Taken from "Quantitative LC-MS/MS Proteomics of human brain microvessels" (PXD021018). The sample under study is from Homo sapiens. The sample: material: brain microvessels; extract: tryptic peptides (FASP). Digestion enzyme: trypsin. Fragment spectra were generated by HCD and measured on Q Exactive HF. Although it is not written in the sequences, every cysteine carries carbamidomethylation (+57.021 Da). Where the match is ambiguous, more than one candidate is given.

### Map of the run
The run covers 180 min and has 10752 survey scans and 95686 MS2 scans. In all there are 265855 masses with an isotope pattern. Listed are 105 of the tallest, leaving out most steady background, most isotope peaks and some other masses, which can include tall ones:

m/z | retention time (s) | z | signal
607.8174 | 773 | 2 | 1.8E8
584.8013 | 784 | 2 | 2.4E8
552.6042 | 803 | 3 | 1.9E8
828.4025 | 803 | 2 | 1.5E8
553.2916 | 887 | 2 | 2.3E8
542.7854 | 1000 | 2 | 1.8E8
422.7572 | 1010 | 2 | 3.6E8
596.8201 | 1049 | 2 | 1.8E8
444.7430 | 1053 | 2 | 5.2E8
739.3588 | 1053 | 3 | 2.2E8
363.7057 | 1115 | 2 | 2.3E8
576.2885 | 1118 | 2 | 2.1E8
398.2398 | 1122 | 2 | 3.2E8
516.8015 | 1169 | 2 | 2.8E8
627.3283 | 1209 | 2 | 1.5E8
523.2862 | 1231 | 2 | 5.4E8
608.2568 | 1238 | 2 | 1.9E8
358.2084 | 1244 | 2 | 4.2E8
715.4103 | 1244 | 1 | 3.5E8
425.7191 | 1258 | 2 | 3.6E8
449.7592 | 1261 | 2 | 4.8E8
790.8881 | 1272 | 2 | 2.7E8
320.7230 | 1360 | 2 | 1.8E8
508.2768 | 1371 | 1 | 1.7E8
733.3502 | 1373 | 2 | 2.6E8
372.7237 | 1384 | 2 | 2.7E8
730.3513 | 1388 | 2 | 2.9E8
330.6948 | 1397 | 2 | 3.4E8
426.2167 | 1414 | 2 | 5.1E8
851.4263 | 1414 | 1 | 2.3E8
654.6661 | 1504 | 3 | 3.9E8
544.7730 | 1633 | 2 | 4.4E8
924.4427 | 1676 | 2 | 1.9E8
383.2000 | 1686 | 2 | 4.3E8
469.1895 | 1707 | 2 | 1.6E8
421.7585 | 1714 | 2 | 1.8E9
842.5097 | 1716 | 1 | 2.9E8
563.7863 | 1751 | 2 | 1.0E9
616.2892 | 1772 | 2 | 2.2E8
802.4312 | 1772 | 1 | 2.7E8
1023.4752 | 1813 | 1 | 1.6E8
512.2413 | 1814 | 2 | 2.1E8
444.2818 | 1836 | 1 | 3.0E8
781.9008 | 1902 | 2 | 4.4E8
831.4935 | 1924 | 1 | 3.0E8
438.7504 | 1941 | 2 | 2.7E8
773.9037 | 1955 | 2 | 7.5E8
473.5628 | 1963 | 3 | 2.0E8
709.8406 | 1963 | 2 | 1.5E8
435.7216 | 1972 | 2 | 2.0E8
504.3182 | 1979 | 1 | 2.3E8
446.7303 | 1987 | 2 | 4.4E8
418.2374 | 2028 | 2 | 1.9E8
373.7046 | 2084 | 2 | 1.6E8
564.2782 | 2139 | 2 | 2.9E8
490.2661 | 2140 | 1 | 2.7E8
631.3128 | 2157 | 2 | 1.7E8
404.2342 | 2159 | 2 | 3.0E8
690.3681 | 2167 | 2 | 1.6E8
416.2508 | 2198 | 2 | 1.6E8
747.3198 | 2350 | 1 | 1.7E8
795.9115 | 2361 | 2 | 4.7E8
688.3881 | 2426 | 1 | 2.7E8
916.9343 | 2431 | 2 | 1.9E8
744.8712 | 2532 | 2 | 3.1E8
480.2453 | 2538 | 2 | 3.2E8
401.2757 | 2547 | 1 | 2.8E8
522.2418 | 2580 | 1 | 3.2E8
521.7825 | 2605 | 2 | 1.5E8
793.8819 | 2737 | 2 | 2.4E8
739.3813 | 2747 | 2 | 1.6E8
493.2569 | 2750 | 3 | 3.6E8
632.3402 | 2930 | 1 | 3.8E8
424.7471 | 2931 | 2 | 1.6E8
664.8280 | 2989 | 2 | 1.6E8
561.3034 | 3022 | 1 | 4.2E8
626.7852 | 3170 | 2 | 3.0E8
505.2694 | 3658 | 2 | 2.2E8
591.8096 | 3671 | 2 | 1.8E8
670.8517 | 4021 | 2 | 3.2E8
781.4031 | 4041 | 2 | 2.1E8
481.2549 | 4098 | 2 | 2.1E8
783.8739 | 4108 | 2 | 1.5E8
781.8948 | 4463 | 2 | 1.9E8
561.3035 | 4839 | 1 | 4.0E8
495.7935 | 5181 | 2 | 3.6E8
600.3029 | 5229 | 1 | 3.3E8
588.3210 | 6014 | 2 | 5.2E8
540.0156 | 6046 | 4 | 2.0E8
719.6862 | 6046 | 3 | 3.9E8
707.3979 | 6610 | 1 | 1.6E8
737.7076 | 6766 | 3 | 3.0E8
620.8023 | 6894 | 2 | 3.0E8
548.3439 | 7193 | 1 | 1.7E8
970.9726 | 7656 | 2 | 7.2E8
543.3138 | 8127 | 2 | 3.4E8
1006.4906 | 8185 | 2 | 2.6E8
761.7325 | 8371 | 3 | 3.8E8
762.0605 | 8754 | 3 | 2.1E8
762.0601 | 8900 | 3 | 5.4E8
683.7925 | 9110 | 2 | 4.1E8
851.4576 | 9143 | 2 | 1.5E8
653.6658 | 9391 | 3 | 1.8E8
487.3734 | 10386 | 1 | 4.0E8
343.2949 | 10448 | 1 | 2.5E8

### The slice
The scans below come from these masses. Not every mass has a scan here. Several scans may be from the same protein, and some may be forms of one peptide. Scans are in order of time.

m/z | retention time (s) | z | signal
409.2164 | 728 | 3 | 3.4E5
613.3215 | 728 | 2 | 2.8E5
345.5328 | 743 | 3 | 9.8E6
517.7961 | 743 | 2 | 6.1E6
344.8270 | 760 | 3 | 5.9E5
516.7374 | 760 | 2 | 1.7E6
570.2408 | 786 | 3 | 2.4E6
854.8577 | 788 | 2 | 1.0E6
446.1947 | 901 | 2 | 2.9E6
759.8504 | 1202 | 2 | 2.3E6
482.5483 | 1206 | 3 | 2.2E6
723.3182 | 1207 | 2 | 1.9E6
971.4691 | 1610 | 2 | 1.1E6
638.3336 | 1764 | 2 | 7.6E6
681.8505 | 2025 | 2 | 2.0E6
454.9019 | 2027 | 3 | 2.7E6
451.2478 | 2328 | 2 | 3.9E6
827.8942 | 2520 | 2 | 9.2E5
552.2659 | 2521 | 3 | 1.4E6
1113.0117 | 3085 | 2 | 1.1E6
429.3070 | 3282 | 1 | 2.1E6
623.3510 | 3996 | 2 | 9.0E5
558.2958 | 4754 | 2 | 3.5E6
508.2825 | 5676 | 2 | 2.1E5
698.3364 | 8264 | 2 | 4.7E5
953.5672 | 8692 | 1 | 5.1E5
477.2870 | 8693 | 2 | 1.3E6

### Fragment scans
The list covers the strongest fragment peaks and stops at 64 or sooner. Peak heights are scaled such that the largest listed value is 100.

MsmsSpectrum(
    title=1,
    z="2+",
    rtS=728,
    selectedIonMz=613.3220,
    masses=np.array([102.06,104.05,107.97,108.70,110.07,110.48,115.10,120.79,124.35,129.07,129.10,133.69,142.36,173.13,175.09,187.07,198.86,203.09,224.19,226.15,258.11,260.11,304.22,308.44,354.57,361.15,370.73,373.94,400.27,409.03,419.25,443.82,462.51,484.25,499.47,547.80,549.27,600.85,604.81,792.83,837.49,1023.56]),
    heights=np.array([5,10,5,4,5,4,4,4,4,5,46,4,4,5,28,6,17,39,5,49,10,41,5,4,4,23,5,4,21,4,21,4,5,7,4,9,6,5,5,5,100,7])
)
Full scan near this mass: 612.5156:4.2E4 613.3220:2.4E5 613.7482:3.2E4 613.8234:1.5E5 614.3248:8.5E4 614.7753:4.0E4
Assignments: y3 +RPK 400.27, y6++ +KPD 370.73, y7 +P 837.49, y7++ 419.25, y9 +GE 1023.56, y10++ +A 547.80, b2 +MA 203.09, b3 +G 260.11, y1-H2O 129.10, y2-H2O 226.15, a2 175.09, precursor-NH3++ 604.81, int AG 129.07, int GE 187.07, int AGE 258.11, imm(E) 102.06, imm(M) 104.05
Best candidate: MAGEPKPDRPK
Conf.: 99%

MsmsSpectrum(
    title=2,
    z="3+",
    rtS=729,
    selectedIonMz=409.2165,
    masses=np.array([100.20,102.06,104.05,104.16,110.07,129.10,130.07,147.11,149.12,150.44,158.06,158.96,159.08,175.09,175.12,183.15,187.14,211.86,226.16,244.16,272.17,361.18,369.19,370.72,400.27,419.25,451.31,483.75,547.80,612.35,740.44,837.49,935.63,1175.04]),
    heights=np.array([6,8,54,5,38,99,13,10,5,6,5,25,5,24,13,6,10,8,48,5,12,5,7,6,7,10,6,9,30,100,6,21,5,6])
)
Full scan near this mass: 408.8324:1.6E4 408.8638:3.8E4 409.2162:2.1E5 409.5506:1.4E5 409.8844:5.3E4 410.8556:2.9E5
Same neutral mass as scan 1, in a different charge state and at about the same time. Shared peaks include scan 1's y3, y6++, y7, y7++ and y10++.
Assignments: y1 +K 147.11, y2 +P 244.16, y3 +R 400.27, y5 +PD 612.35, y6 +K 740.44, y6++ 370.72, y7 +P 837.49, y7++ 419.25, y10++ +AGE 547.80, y1-H2O 129.10, y2-H2O 226.16, a2 175.09, int PDR 369.19, imm(E) 102.06, imm(M) 104.05
Best candidate: MAGEPKPDRPK
Conf.: 99%

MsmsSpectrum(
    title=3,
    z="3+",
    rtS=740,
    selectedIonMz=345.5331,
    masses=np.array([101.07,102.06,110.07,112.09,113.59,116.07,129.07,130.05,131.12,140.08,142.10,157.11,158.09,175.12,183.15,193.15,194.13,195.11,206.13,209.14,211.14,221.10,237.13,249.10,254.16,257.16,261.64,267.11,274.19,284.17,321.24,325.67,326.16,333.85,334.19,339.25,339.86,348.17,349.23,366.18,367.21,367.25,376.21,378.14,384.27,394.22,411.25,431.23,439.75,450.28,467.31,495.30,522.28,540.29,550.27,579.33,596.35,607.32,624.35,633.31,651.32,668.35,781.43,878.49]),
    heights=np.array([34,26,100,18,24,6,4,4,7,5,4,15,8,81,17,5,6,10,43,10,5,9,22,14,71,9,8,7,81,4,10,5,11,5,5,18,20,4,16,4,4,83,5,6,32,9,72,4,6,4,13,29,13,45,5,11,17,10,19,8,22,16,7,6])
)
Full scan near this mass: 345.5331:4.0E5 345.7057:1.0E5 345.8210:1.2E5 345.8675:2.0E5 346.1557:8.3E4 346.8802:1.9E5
Assignments: y1 +R 175.12, y2 +V 274.19, y3 +H 411.25, y3++ 206.13, y4 +E 540.29, y5 +Q 668.35, y6 +L 781.43, y7 +P 878.49, y7++ 439.75, b2 +RP 254.16, b3 +L 367.25, b4 +Q 495.30, b5 +E 624.35, y1-H2O 157.11, y1-NH3 158.09, y2-NH3 257.16, y3-NH3 394.22, y4-H2O 522.28, y4-H2O++ 261.64, y5-NH3 651.32, y5-H2O++ 325.67, y5-NH3++ 326.16, y7-NH3++ 431.23, b2-NH3 237.13, b3-H2O 349.23, b5-NH3 607.32, a3 339.25, a4 467.31, a5 596.35, precursor-NH3+++ 339.86, int PL-CO 183.15, int PL 211.14, int EH-H2O 249.10, int EH 267.11, int EHV-H2O 348.17, int EHV 366.18, imm(Q) 101.07, imm(E) 102.06, imm(H) 110.07, imm(R-NH3) 112.09
Best candidate: RPLQEHVR
Conf.: 99%

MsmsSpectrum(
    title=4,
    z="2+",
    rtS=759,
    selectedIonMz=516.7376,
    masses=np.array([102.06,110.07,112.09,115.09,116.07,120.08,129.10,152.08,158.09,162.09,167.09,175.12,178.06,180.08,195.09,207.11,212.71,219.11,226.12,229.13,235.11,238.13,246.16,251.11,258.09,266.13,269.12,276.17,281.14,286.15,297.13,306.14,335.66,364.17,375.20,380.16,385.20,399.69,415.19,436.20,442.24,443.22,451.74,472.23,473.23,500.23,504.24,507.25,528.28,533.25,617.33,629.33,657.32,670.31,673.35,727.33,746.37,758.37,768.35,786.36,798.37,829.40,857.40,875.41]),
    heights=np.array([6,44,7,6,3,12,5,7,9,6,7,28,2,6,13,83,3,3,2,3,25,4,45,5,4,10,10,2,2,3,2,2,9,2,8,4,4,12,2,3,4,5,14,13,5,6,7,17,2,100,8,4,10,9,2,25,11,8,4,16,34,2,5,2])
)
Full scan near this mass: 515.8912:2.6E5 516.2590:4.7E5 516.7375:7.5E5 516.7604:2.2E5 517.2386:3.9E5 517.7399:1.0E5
Assignments: y1 +R 175.12, y2 +T 276.17, y3 +C 436.20, y4 +P 533.25, y5 +H 670.31, y5++ 335.66, y6 +G 727.33, y6++ 364.17, y7 +A 798.37, y7++ 399.69, y8++ +F 473.23, b2 +SF 235.11, b3 +A 306.14, b5 +GH 500.23, y1-NH3 158.09, a2 207.11, a5 472.23, int GH-CO 167.09, int GH 195.09, int FA 219.11, int PC 258.09, int AGH 266.13, imm(H) 110.07, imm(R-NH3) 112.09, imm(F) 120.08
Best candidate: SFAGHPCTR
Conf.: 99%

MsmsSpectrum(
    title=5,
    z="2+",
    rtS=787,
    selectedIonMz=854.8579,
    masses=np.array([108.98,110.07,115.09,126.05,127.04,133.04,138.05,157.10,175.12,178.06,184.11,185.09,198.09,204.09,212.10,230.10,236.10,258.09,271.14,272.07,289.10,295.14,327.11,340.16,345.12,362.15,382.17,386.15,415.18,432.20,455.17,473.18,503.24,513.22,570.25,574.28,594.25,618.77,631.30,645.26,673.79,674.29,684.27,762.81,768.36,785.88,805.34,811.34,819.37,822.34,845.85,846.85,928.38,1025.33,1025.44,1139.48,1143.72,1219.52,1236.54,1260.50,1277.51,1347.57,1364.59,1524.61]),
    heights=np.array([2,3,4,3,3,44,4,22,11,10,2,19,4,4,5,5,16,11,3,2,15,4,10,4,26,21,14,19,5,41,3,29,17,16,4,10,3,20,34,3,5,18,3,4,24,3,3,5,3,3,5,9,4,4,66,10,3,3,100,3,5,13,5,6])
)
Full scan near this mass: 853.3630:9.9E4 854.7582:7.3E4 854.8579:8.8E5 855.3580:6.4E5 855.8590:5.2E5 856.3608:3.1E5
Assignments: y1 +R 175.12, y3 +PC 432.20, y4 +A 503.24, y5 +A 574.28, y6 +G 631.30, y7 +H 768.36, y8 +C 928.38, y9 +P 1025.44, y9++ 513.22, y10 +N 1139.48, y10++ 570.25, y11 +P 1236.54, y11++ 618.77, y12 +Q 1364.59, y13++ +C 762.81, y14++ +P 811.34, b2 +SP 185.09, b3 +C 345.12, b4 +Q 473.18, b6 +PN 684.27, b12 1277.51, y3-NH3 415.18, y11-NH3 1219.52, y12-NH3 1347.57, y12-NH3++ 674.29, b3-H2O 327.11, b4-H2O 455.17, b12-NH3 1260.50, a2 157.10, precursor-H2O++ 845.85, int PN-CO 184.11, int PN 212.10, int PC-CO 230.10, int PC 258.09, int CQ 289.10, int QPN 340.16, int PCQ 386.15, int PCHGAA 594.25, imm(H) 110.07, imm(C(cam)) 133.04
Best candidate: SPCQPNPCHGAAPCR
Conf.: 99%

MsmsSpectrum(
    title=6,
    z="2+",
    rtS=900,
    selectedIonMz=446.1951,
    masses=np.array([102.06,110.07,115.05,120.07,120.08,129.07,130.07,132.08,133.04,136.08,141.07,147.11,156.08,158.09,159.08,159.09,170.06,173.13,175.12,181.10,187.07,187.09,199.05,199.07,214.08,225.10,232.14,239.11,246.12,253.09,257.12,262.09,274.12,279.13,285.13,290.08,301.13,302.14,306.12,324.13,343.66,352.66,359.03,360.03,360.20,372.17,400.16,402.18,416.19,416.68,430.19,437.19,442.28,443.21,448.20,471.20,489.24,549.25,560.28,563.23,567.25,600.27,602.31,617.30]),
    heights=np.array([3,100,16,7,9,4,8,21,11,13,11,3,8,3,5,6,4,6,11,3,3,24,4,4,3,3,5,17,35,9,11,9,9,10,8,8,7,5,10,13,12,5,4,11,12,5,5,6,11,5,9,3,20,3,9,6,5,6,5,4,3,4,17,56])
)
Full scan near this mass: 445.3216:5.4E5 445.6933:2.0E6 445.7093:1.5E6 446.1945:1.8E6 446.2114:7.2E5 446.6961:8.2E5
Assignments: y1 +R 175.12, y2 +G 232.14, y4 +PL 442.28, y5 +C 602.31, b2 +CE 290.08, y1-NH3 158.09, a1 133.04, a2 262.09, precursor-H2O++ 437.19, imm(E) 102.06
Best candidate: CECPLGR
Conf.: 60%
Other candidates: anything else (prob. 40%)

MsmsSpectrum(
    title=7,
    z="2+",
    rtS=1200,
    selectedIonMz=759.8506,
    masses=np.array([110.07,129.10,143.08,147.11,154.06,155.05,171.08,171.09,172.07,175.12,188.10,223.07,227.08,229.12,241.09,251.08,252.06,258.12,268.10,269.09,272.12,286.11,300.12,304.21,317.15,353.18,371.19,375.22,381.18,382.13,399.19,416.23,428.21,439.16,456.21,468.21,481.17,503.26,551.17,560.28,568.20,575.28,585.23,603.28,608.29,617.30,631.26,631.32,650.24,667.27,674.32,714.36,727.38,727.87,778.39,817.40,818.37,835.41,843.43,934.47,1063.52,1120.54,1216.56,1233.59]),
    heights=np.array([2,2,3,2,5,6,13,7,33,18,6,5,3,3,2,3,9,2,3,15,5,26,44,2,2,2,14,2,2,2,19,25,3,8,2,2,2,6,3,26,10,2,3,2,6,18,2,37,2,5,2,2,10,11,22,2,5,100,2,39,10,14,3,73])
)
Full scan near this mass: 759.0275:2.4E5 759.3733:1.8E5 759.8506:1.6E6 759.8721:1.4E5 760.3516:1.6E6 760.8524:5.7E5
Assignments: y1 +R 175.12, y4 +P(ox)GA 416.23, y5 +S 503.26, y6 +G 560.28, y7 +A 631.32, y8 +F 778.39, y9 +G 835.41, y10 +V 934.47, y11 +E 1063.52, y12 +G 1120.54, y13 +P(ox) 1233.59, y13++ 617.30, y14++ +N 674.32, b2 +NG 172.07, b3 +N 286.11, b6 +P(ox)GE 585.23, y9-H2O 817.40, y9-NH3 818.37, y13-NH3 1216.56, y13-H2O++ 608.29, b2-H2O 154.06, b2-NH3 155.05, b3-H2O 268.10, b3-NH3 269.09, b4-NH3 382.13, b5-NH3 439.16, b6-NH3 568.20, b7-NH3 667.27, a3 258.12, int P(ox)G-CO 143.08, int P(ox)G 171.08, int EV 229.12, int P(ox)GE 300.12, int P(ox)GEV 399.19, int P(ox)GEVG 456.21, int P(ox)GEVGF 603.28
Best candidate: NGNP(ox)GEVGFAGSP(ox)GAR
Conf.: 75%
Other candidates: anything else (prob. 25%)

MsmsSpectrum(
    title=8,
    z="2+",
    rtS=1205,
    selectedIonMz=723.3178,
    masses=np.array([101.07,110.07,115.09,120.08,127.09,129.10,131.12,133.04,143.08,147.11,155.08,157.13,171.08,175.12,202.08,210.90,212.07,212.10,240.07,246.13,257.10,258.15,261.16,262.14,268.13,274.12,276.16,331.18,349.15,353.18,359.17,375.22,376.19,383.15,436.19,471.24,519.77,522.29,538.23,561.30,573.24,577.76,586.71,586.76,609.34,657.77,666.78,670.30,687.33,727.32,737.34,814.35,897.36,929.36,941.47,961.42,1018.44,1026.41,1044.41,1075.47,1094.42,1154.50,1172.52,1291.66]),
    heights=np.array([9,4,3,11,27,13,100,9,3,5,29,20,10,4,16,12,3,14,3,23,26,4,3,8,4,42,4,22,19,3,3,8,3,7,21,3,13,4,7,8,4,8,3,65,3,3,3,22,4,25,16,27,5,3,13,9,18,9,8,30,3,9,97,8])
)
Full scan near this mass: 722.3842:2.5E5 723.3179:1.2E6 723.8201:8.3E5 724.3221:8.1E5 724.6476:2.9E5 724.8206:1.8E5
Assignments: y1 +K 147.11, y2 +E 276.16, y3 +C 436.19, y4 +H 573.24, y5 +P 670.30, y6 +G 727.32, y7 +S 814.35, y8 +F 961.42, y9 +G 1018.44, y10 +G 1075.47, y10++ 538.23, y11 +P 1172.52, y11++ 586.76, y12++ +C 666.78, b2 +LC 274.12, y1-H2O 129.10, y2-H2O 258.15, y11-H2O 1154.50, y11-H2O++ 577.76, y12-H2O++ 657.77, a2 246.13, int PG-CO 127.09, int PG 155.08, int PGG 212.10, int GGFS 349.15, int PGGF 359.17, imm(H) 110.07, imm(F) 120.08, imm(C(cam)) 133.04
Best candidate: LCPGGFSGPHCEK
Conf.: 99%

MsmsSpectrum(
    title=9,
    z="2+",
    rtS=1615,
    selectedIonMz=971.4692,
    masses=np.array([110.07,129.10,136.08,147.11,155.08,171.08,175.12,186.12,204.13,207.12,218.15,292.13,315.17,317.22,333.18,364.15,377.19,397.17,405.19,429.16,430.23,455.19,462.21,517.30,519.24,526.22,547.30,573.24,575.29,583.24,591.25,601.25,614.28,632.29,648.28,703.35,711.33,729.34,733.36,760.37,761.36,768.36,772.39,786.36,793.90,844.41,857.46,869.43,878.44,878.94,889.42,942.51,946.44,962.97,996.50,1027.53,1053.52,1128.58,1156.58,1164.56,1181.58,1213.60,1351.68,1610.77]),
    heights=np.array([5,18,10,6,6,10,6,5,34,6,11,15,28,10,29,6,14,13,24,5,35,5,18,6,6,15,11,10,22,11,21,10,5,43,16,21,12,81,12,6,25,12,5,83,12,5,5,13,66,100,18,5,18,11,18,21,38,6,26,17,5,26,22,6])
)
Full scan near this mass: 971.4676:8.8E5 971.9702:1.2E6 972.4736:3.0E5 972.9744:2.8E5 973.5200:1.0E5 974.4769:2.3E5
Assignments: y1 +K 147.11, y2 +G 204.13, y3 +E 333.18, y5 +GE 519.24, y6 +P(ox) 632.29, y7 +P 729.34, y8 +G 786.36, y10 +PI 996.50, y11 +G 1053.52, y12 +Q 1181.58, y14 +GI 1351.68, y18++ 878.44, b6 591.25, b7 +G 648.28, b8 +I 761.36, b9 +Q 889.42, b10 +G 946.44, b12 +PI 1156.58, b13 +G 1213.60, y1-H2O 129.10, y2-H2O 186.12, y3-H2O 315.17, y6-H2O 614.28, y7-H2O 711.33, y8-H2O 768.36, y12-NH3 1164.56, y18-H2O++ 869.43, b6-H2O 573.24, b15-H2O++ 703.35, a8 733.36, a12 1128.58, precursor-NH3++ 962.97, int GP 155.08, int P(ox)G 171.08, int EP(ox)GP 397.17, int P(ox)GPH 405.19, int P(ox)GEE 429.16, int P(ox)GPHG 462.21, int PP(ox)GEE 526.22, int P(ox)GPHGI 575.29, int PP(ox)GEEG 583.24, imm(H) 110.07, y18++ isotope 878.94
Best candidate: GEP(ox)GPHGIQGPIGPP(ox)GEEGK
Conf.: 70%
Other candidates: anything else (prob. 30%)

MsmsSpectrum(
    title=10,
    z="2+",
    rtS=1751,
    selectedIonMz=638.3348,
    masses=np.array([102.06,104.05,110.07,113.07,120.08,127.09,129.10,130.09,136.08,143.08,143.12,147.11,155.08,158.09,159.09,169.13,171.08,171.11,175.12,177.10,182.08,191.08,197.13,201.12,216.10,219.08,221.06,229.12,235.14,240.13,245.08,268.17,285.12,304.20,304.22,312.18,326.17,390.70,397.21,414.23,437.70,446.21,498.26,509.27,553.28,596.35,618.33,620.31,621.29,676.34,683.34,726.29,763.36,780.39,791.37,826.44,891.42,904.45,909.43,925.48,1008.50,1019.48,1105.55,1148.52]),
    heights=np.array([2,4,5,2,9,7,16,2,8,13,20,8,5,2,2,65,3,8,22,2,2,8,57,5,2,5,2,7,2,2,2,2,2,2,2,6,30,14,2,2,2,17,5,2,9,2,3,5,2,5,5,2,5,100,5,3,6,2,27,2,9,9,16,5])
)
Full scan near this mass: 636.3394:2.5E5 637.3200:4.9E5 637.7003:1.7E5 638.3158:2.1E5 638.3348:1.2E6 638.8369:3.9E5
Assignments: y1 +R 175.12, y2 +H 312.18, y3 +W 498.26, y5 +GQ 683.34, y6 +P 780.39, y6++ 390.70, y7 +E 909.43, y8 +V 1008.50, y9 +P 1105.55, y9++ 553.28, b2 +AV 171.11, b3 +P 268.17, y1-NH3 158.09, y6-NH3 763.36, y7-H2O 891.42, y7-H2O++ 446.21, a2 143.12, int PG-CO 127.09, int PG 155.08, int VP-CO 169.13, int VP 197.13, int VE-CO 201.12, int VE 229.12, int PVE 326.17, imm(E) 102.06, imm(H) 110.07, imm(W) 159.09
Best candidate: AVPVEPGQWHR
Conf.: 99%

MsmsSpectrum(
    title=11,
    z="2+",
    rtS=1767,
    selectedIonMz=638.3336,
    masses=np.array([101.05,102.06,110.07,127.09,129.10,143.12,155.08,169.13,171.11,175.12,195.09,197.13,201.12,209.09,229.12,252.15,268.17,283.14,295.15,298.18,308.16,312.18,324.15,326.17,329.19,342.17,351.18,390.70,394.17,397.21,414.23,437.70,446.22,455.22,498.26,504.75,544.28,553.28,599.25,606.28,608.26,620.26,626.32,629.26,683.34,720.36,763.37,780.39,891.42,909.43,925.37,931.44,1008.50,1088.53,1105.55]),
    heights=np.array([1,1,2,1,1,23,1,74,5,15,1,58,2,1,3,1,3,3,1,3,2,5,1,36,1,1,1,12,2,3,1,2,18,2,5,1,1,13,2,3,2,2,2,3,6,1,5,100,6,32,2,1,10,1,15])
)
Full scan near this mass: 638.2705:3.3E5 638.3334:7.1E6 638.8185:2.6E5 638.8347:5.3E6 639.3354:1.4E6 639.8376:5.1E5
Same precursor as scan 10 and at about the same time. Recurring here: scan 10's y3, y5, y6, y6++, y7, y8, y9 and y9++.
Assignments: y1 +R 175.12, y2 +H 312.18, y3 +W 498.26, y4 +Q 626.32, y5 +G 683.34, y5++ 342.17, y6 +P 780.39, y6++ 390.70, y7 +E 909.43, y7++ 455.22, y8 +V 1008.50, y8++ 504.75, y9 +P 1105.55, y9++ 553.28, b2 +AV 171.11, b3 +P 268.17, y2-NH3 295.15, y6-NH3 763.37, y7-H2O 891.42, y7-H2O++ 446.22, y9-NH3 1088.53, y9-H2O++ 544.28, a2 143.12, int PG-CO 127.09, int PG 155.08, int VP-CO 169.13, int VP 197.13, int VE-CO 201.12, int VE 229.12, int PGQ 283.14, int PVE-H2O 308.16, int WH 324.15, int PVE 326.17, int PGQWH 606.28, imm(E) 102.06, imm(H) 110.07
Best candidate: AVPVEPGQWHR
Conf.: 99%

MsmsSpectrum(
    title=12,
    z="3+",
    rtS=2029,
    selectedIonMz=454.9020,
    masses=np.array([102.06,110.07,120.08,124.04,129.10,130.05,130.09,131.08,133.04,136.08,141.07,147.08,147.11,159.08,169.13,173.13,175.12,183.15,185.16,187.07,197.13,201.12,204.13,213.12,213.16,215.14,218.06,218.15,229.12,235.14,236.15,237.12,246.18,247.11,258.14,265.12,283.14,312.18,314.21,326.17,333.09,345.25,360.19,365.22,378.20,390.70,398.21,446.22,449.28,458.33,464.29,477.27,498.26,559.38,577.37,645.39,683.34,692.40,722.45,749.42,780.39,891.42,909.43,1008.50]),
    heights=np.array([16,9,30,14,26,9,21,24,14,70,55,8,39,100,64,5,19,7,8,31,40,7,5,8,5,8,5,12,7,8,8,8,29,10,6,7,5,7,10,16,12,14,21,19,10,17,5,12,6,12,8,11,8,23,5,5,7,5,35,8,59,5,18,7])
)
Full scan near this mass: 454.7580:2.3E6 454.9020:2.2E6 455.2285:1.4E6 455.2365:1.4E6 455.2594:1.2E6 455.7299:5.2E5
Compared with scan 10, the neutral mass is about 87.03 Da heavier. Recurring here: scan 10's y1, y2, y3, y5, y6, y6++, y7 and y8. Moved by the same mass: scan 10's b2 to 258.14 (b3 here).
Assignments: y1 +R 175.12, y2 +H 312.18, y3 +W 498.26, y5 +GQ 683.34, y6 +P 780.39, y6++ 390.70, y7 +E 909.43, y8 +V 1008.50, b2 +SA 159.08, b3 +V 258.14, y7-H2O 891.42, y7-H2O++ 446.22, b2-H2O 141.07, a2 131.08, int PGQ 283.14, int PVE 326.17, imm(E) 102.06, imm(H) 110.07
Best candidate: SAVPVEPGQWHR
Conf.: 99%

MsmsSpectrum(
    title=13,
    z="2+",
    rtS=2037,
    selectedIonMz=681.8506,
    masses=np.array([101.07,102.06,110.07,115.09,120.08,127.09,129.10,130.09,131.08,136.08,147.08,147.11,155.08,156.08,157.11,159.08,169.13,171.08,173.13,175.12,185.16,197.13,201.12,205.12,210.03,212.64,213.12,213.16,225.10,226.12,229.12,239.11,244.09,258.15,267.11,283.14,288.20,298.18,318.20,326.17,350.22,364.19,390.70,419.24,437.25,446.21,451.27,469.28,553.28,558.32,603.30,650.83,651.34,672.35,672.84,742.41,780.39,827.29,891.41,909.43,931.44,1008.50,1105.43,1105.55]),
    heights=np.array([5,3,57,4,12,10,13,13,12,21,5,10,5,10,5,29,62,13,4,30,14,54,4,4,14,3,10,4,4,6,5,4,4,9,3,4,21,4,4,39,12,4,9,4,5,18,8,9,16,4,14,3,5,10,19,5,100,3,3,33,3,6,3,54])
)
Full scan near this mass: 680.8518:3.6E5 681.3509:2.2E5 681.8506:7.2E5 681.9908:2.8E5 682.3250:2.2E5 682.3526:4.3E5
The same neutral mass as scan 12, at another charge and at about the same time. Shared peaks include that scan's b2, b3, y1, y6, y6++, y7 and y8.
Assignments: y1 +R 175.12, y6 780.39, y6++ 390.70, y7 +E 909.43, y8 +V 1008.50, y9 +P 1105.55, y9++ 553.28, b2 +SA 159.08, b3 +V 258.15, y1-H2O 157.11, y7-H2O 891.41, y7-H2O++ 446.21, a2 131.08, precursor-H2O++ 672.84, int PG-CO 127.09, int PG 155.08, int VP-CO 169.13, int VP 197.13, int VE-CO 201.12, int VE 229.12, int PGQ 283.14, int PVE 326.17, imm(Q) 101.07, imm(E) 102.06, imm(H) 110.07
Best candidate: SAVPVEPGQWHR
Conf.: 99%

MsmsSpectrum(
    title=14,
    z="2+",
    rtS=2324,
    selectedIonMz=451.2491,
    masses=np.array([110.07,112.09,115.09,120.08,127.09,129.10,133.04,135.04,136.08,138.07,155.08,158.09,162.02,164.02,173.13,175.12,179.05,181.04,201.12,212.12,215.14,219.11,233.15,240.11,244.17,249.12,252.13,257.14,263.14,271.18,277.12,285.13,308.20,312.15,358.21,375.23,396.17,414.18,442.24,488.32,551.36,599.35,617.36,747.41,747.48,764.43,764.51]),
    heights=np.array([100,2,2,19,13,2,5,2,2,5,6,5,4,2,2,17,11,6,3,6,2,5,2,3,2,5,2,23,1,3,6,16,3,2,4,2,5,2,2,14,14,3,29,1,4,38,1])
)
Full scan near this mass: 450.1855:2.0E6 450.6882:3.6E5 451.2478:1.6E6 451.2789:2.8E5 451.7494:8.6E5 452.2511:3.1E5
Assignments: y1 +R 175.12, y3 +SL 375.23, y4 +L 488.32, y5 +E 617.36, y6 +F 764.43, b2 +HF 285.13, b3 +E 414.18, y1-NH3 158.09, y2-NH3 271.18, y3-NH3 358.21, y5-H2O 599.35, y6-NH3 747.41, b3-H2O 396.17, a2 257.14, precursor-H2O++ 442.24, int LS-CO 173.13, int LS 201.12, int FE-CO 249.12, int FE 277.12, imm(H) 110.07, imm(R-NH3) 112.09, imm(F) 120.08
Best candidate: HFELSLR
Conf.: 99%

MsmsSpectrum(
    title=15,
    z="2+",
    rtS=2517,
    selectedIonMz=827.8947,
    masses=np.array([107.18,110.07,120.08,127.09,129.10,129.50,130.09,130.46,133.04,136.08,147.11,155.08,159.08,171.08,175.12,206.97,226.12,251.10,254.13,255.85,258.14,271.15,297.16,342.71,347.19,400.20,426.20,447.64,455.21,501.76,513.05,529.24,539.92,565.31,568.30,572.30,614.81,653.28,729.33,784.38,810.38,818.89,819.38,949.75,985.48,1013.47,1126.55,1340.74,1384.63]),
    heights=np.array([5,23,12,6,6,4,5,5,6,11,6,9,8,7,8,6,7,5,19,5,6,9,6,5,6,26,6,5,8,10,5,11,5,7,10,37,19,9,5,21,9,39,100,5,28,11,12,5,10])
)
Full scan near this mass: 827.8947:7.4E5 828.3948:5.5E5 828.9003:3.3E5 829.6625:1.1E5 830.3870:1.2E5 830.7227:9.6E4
Assignments: y6 653.28, y9 +GFR 1013.47, y10 +L 1126.55, y12 +EE 1384.63, b2 +NR 271.15, b3 +E 400.20, b4 +E 529.24, b8++ 501.76, b10++ +PE 614.81, y2-H2O 159.08, b2-NH3 254.13, b8-NH3 985.48, precursor-H2O++ 818.89, precursor-NH3++ 819.38, int YS 251.10, imm(F) 120.08, imm(Y) 136.08
Best candidate: NREELGFRPEYSAS
Conf.: 85%
Other candidates: anything else (prob. 15%)

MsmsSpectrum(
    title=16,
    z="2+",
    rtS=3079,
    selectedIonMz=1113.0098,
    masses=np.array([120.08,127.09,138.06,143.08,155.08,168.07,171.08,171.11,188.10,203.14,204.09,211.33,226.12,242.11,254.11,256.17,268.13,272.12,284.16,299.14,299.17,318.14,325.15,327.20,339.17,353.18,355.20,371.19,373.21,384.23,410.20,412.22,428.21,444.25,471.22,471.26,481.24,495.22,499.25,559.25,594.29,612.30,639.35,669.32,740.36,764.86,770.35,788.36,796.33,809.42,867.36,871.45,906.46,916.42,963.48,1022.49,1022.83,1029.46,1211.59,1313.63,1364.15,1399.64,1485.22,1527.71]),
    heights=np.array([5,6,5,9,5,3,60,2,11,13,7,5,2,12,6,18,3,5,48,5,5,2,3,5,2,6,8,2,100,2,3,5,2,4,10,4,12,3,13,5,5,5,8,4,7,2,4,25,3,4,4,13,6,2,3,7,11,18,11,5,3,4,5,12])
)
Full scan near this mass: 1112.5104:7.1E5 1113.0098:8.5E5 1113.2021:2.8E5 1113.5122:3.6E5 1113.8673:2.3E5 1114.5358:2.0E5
Assignments: y12 1211.59, b3 +GSP 242.11, b4 +G 299.14
Best candidate: GSPGPSGTPGDTGPPGLQGMP(ox)GER at M+3
Conf.: 15%
Other candidates: GSPGPSGTPGDTGPP(ox)GLQGMPGER at M+3 (prob. 15%); anything else (prob. 70%)

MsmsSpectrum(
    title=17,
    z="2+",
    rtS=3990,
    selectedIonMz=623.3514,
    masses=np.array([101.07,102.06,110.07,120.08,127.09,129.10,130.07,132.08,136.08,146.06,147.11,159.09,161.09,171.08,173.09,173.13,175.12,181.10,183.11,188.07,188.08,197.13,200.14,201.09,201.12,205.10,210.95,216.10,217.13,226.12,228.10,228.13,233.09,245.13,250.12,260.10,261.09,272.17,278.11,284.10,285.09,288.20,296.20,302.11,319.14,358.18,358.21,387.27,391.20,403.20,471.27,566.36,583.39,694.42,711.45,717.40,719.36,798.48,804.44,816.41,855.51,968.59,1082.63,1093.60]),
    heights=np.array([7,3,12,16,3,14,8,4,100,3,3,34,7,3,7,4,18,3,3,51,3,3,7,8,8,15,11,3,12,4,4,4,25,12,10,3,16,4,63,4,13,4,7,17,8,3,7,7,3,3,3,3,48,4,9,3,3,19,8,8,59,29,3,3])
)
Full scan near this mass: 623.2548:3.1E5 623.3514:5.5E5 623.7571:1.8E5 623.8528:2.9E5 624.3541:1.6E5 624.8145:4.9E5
Assignments: y1 +R 175.12, y2 +L 288.20, y3 +V 387.27, y5 +PV 583.39, y6 +Q 711.45, y7 +S 798.48, y8 +G 855.51, y9 +L 968.59, y10 +N 1082.63, b2 +YN 278.11, b3 +L 391.20, y5-NH3 566.36, y6-NH3 694.42, b2-H2O 260.10, b2-NH3 261.09, a2 250.12, int PV 197.13, int NL-CO 200.14, int SQ 216.10, int QP 226.12, int NL 228.13, int PVV 296.20, imm(Q) 101.07, imm(Y) 136.08
Best candidate: YNLGSQPVVLR
Conf.: 99%

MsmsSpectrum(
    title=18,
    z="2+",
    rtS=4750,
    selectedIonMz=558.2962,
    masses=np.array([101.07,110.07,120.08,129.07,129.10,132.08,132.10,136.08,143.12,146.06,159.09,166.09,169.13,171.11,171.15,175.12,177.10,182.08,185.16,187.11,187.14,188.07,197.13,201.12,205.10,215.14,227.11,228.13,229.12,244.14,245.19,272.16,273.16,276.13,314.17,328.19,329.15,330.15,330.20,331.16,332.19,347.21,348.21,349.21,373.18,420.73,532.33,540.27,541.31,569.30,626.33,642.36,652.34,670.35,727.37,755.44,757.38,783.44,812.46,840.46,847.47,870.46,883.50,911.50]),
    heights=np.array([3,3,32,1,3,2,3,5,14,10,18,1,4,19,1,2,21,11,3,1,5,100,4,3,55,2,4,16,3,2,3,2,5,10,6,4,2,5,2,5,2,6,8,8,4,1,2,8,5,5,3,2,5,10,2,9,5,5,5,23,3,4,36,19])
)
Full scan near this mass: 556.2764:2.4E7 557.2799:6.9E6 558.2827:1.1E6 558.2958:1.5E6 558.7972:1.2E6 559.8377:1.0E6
Assignments: y1 +W 205.10, y2 +A 276.13, b2 +SR 244.14, b3 +E 373.18, b5 +PV 569.30, b6 +T 670.35, b7 +L 783.44, b8 +G 840.46, b8++ 420.73, b9 +A 911.50, b2-NH3 227.11, b6-H2O 652.34, a5 541.31, a6 642.36, a7 755.44, a8 812.46, a9 883.50, int TLG 272.16, imm(W) 159.09
Best candidate: SREPVTLGAW
Conf.: 99%

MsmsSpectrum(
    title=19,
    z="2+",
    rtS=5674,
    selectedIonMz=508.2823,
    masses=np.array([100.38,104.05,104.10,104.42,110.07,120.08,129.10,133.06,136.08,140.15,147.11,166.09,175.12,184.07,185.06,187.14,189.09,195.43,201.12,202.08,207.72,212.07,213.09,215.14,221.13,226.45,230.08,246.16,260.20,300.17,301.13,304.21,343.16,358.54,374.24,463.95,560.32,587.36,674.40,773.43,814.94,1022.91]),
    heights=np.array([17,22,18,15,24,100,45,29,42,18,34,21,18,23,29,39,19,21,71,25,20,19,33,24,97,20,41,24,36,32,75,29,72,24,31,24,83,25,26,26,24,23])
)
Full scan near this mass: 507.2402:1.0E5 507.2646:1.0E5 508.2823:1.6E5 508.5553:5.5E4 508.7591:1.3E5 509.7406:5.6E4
Assignments: y1 +K 147.11, y2 +I 260.20, y3 +N 374.24, y4 +W 560.32, b2 +ND 230.08, b3 +L 343.16, y1-H2O 129.10, b2-H2O 212.07, a2 202.08
Best candidate: NDLIWNIK
Conf.: 99%

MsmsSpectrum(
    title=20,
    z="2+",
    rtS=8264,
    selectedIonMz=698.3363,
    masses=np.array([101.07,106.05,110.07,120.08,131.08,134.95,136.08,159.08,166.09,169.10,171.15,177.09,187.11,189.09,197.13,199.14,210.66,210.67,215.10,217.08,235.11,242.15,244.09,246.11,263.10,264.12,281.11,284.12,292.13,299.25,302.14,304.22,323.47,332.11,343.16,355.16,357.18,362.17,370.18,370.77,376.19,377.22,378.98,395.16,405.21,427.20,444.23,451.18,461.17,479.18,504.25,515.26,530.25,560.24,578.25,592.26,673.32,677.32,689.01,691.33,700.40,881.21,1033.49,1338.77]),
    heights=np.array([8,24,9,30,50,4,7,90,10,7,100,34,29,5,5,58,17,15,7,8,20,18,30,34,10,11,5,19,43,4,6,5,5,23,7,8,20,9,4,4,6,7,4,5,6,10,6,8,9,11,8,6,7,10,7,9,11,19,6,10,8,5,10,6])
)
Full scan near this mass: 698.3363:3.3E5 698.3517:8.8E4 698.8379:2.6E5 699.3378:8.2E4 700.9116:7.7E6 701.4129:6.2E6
Assignments: y1 +S 106.05, y2 +A 177.09, y3 +S 264.12, b2 +VV 199.14, b5 +SED 530.25, b6 +F 677.32, b9 +LQD 1033.49, y2-H2O 159.08, y3-H2O 246.11, a2 171.15, int VS-H2O 169.10, int VS 187.11, int SE-CO 189.09, int DV 215.10, int SE 217.08, int DF-CO 235.11, int LQ 242.15, int QD 244.09, int DF 263.10, int DVS-H2O 284.12, int DVS 302.14, int SED 332.11, int QDV 343.16, int LQD 357.18, int DFL 376.19, int SEDF 479.18, int DFLQ 504.25, imm(Q) 101.07, imm(F) 120.08
Best candidate: VVSEDFLQDVSAS
Conf.: 99%

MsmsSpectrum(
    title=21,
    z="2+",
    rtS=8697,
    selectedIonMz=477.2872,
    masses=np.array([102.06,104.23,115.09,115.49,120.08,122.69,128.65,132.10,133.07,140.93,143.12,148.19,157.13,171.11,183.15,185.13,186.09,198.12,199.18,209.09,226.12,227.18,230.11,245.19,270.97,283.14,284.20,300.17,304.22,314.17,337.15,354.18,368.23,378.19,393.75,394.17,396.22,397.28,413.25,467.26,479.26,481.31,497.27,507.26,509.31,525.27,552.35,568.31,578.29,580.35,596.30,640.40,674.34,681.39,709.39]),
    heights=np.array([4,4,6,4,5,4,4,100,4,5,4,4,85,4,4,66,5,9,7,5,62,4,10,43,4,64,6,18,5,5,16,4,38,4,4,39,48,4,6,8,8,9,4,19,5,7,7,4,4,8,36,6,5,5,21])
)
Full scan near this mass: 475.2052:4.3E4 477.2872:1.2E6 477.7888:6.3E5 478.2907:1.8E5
Assignments: y1 +L 132.10, y2 +L 245.19, y6 640.40, b2 +AL 185.13, b3 +E 314.17, b6 +PQG 596.30, b7 +L 709.39, y2-H2O 227.18, b6-H2O 578.29, a2 157.13, a6 568.31, a7 681.39, int GL-CO 143.12, int GL 171.11, int QG 186.09, int PQ-CO 198.12, int PQ 226.12, int PQG 283.14, int GLL 284.20, int PQGL 396.22, int PQGLL 509.31, imm(E) 102.06
Best candidate: ALEPQGLLL
Conf.: 98%

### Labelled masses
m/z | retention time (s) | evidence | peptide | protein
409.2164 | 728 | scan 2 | MAGEPKPDRPK | RALY
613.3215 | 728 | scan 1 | MAGEPKPDRPK | RALY
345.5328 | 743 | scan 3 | RPLQEHVR | AGRN
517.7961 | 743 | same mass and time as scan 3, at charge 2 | RPLQEHVR | AGRN
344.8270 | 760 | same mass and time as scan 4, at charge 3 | SFAGHPCTR | AGRN
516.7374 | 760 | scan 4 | SFAGHPCTR | AGRN
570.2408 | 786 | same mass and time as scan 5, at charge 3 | SPCQPNPCHGAAPCR | AGRN
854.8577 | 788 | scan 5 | SPCQPNPCHGAAPCR | AGRN
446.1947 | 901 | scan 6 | CECPLGR (uncertain) | AGRN, if the peptide is right
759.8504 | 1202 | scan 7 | NGNP(ox)GEVGFAGSP(ox)GAR (uncertain) | COL5A2, if the peptide is right
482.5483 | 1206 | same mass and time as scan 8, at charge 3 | LCPGGFSGPHCEK | AGRN
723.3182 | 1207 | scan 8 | LCPGGFSGPHCEK | AGRN
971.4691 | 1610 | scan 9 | GEP(ox)GPHGIQGPIGPP(ox)GEEGK (uncertain) | COL5A2, if the peptide is right
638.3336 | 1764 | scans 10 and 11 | AVPVEPGQWHR | AGRN
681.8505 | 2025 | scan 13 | SAVPVEPGQWHR | AGRN
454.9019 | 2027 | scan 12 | SAVPVEPGQWHR | AGRN
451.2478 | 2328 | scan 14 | HFELSLR | AGRN
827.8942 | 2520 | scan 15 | NREELGFRPEYSAS | PARP1
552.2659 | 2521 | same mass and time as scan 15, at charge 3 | NREELGFRPEYSAS | PARP1
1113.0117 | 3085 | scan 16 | GSPGPSGTPGDTGPPGLQGMP(ox)GER at M+3 (only a guess) | COL5A2, if the peptide is right
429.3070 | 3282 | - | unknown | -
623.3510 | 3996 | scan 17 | YNLGSQPVVLR | AGRN
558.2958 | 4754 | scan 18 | SREPVTLGAW | AGRN
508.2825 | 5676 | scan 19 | NDLIWNIK | PARP1
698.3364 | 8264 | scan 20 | VVSEDFLQDVSAS | PARP1
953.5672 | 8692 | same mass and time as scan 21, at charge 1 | ALEPQGLLL | AGRN
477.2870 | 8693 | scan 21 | ALEPQGLLL | AGRN

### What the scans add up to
- Scans 3, 4, 5, 8, 10, 11, 12, 13, 14, 17, 18 and 21: 10 peptides of Agrin (AGRN, O00468). These scans cover residues 1239-1246, 1402-1410, 1445-1456, 1590-1604, 1715-1724, 1816-1824, 1846-1858, 1915-1921 and 1955-1965 of its 2068 residues. Scan 6 may belong here too.
- Scans 15, 19 and 20: 3 peptides of Poly [ADP-ribose] polymerase 1 (PARP1, P09874). These scans cover residues 166-179, 242-249 and 453-465 of its 1014 residues.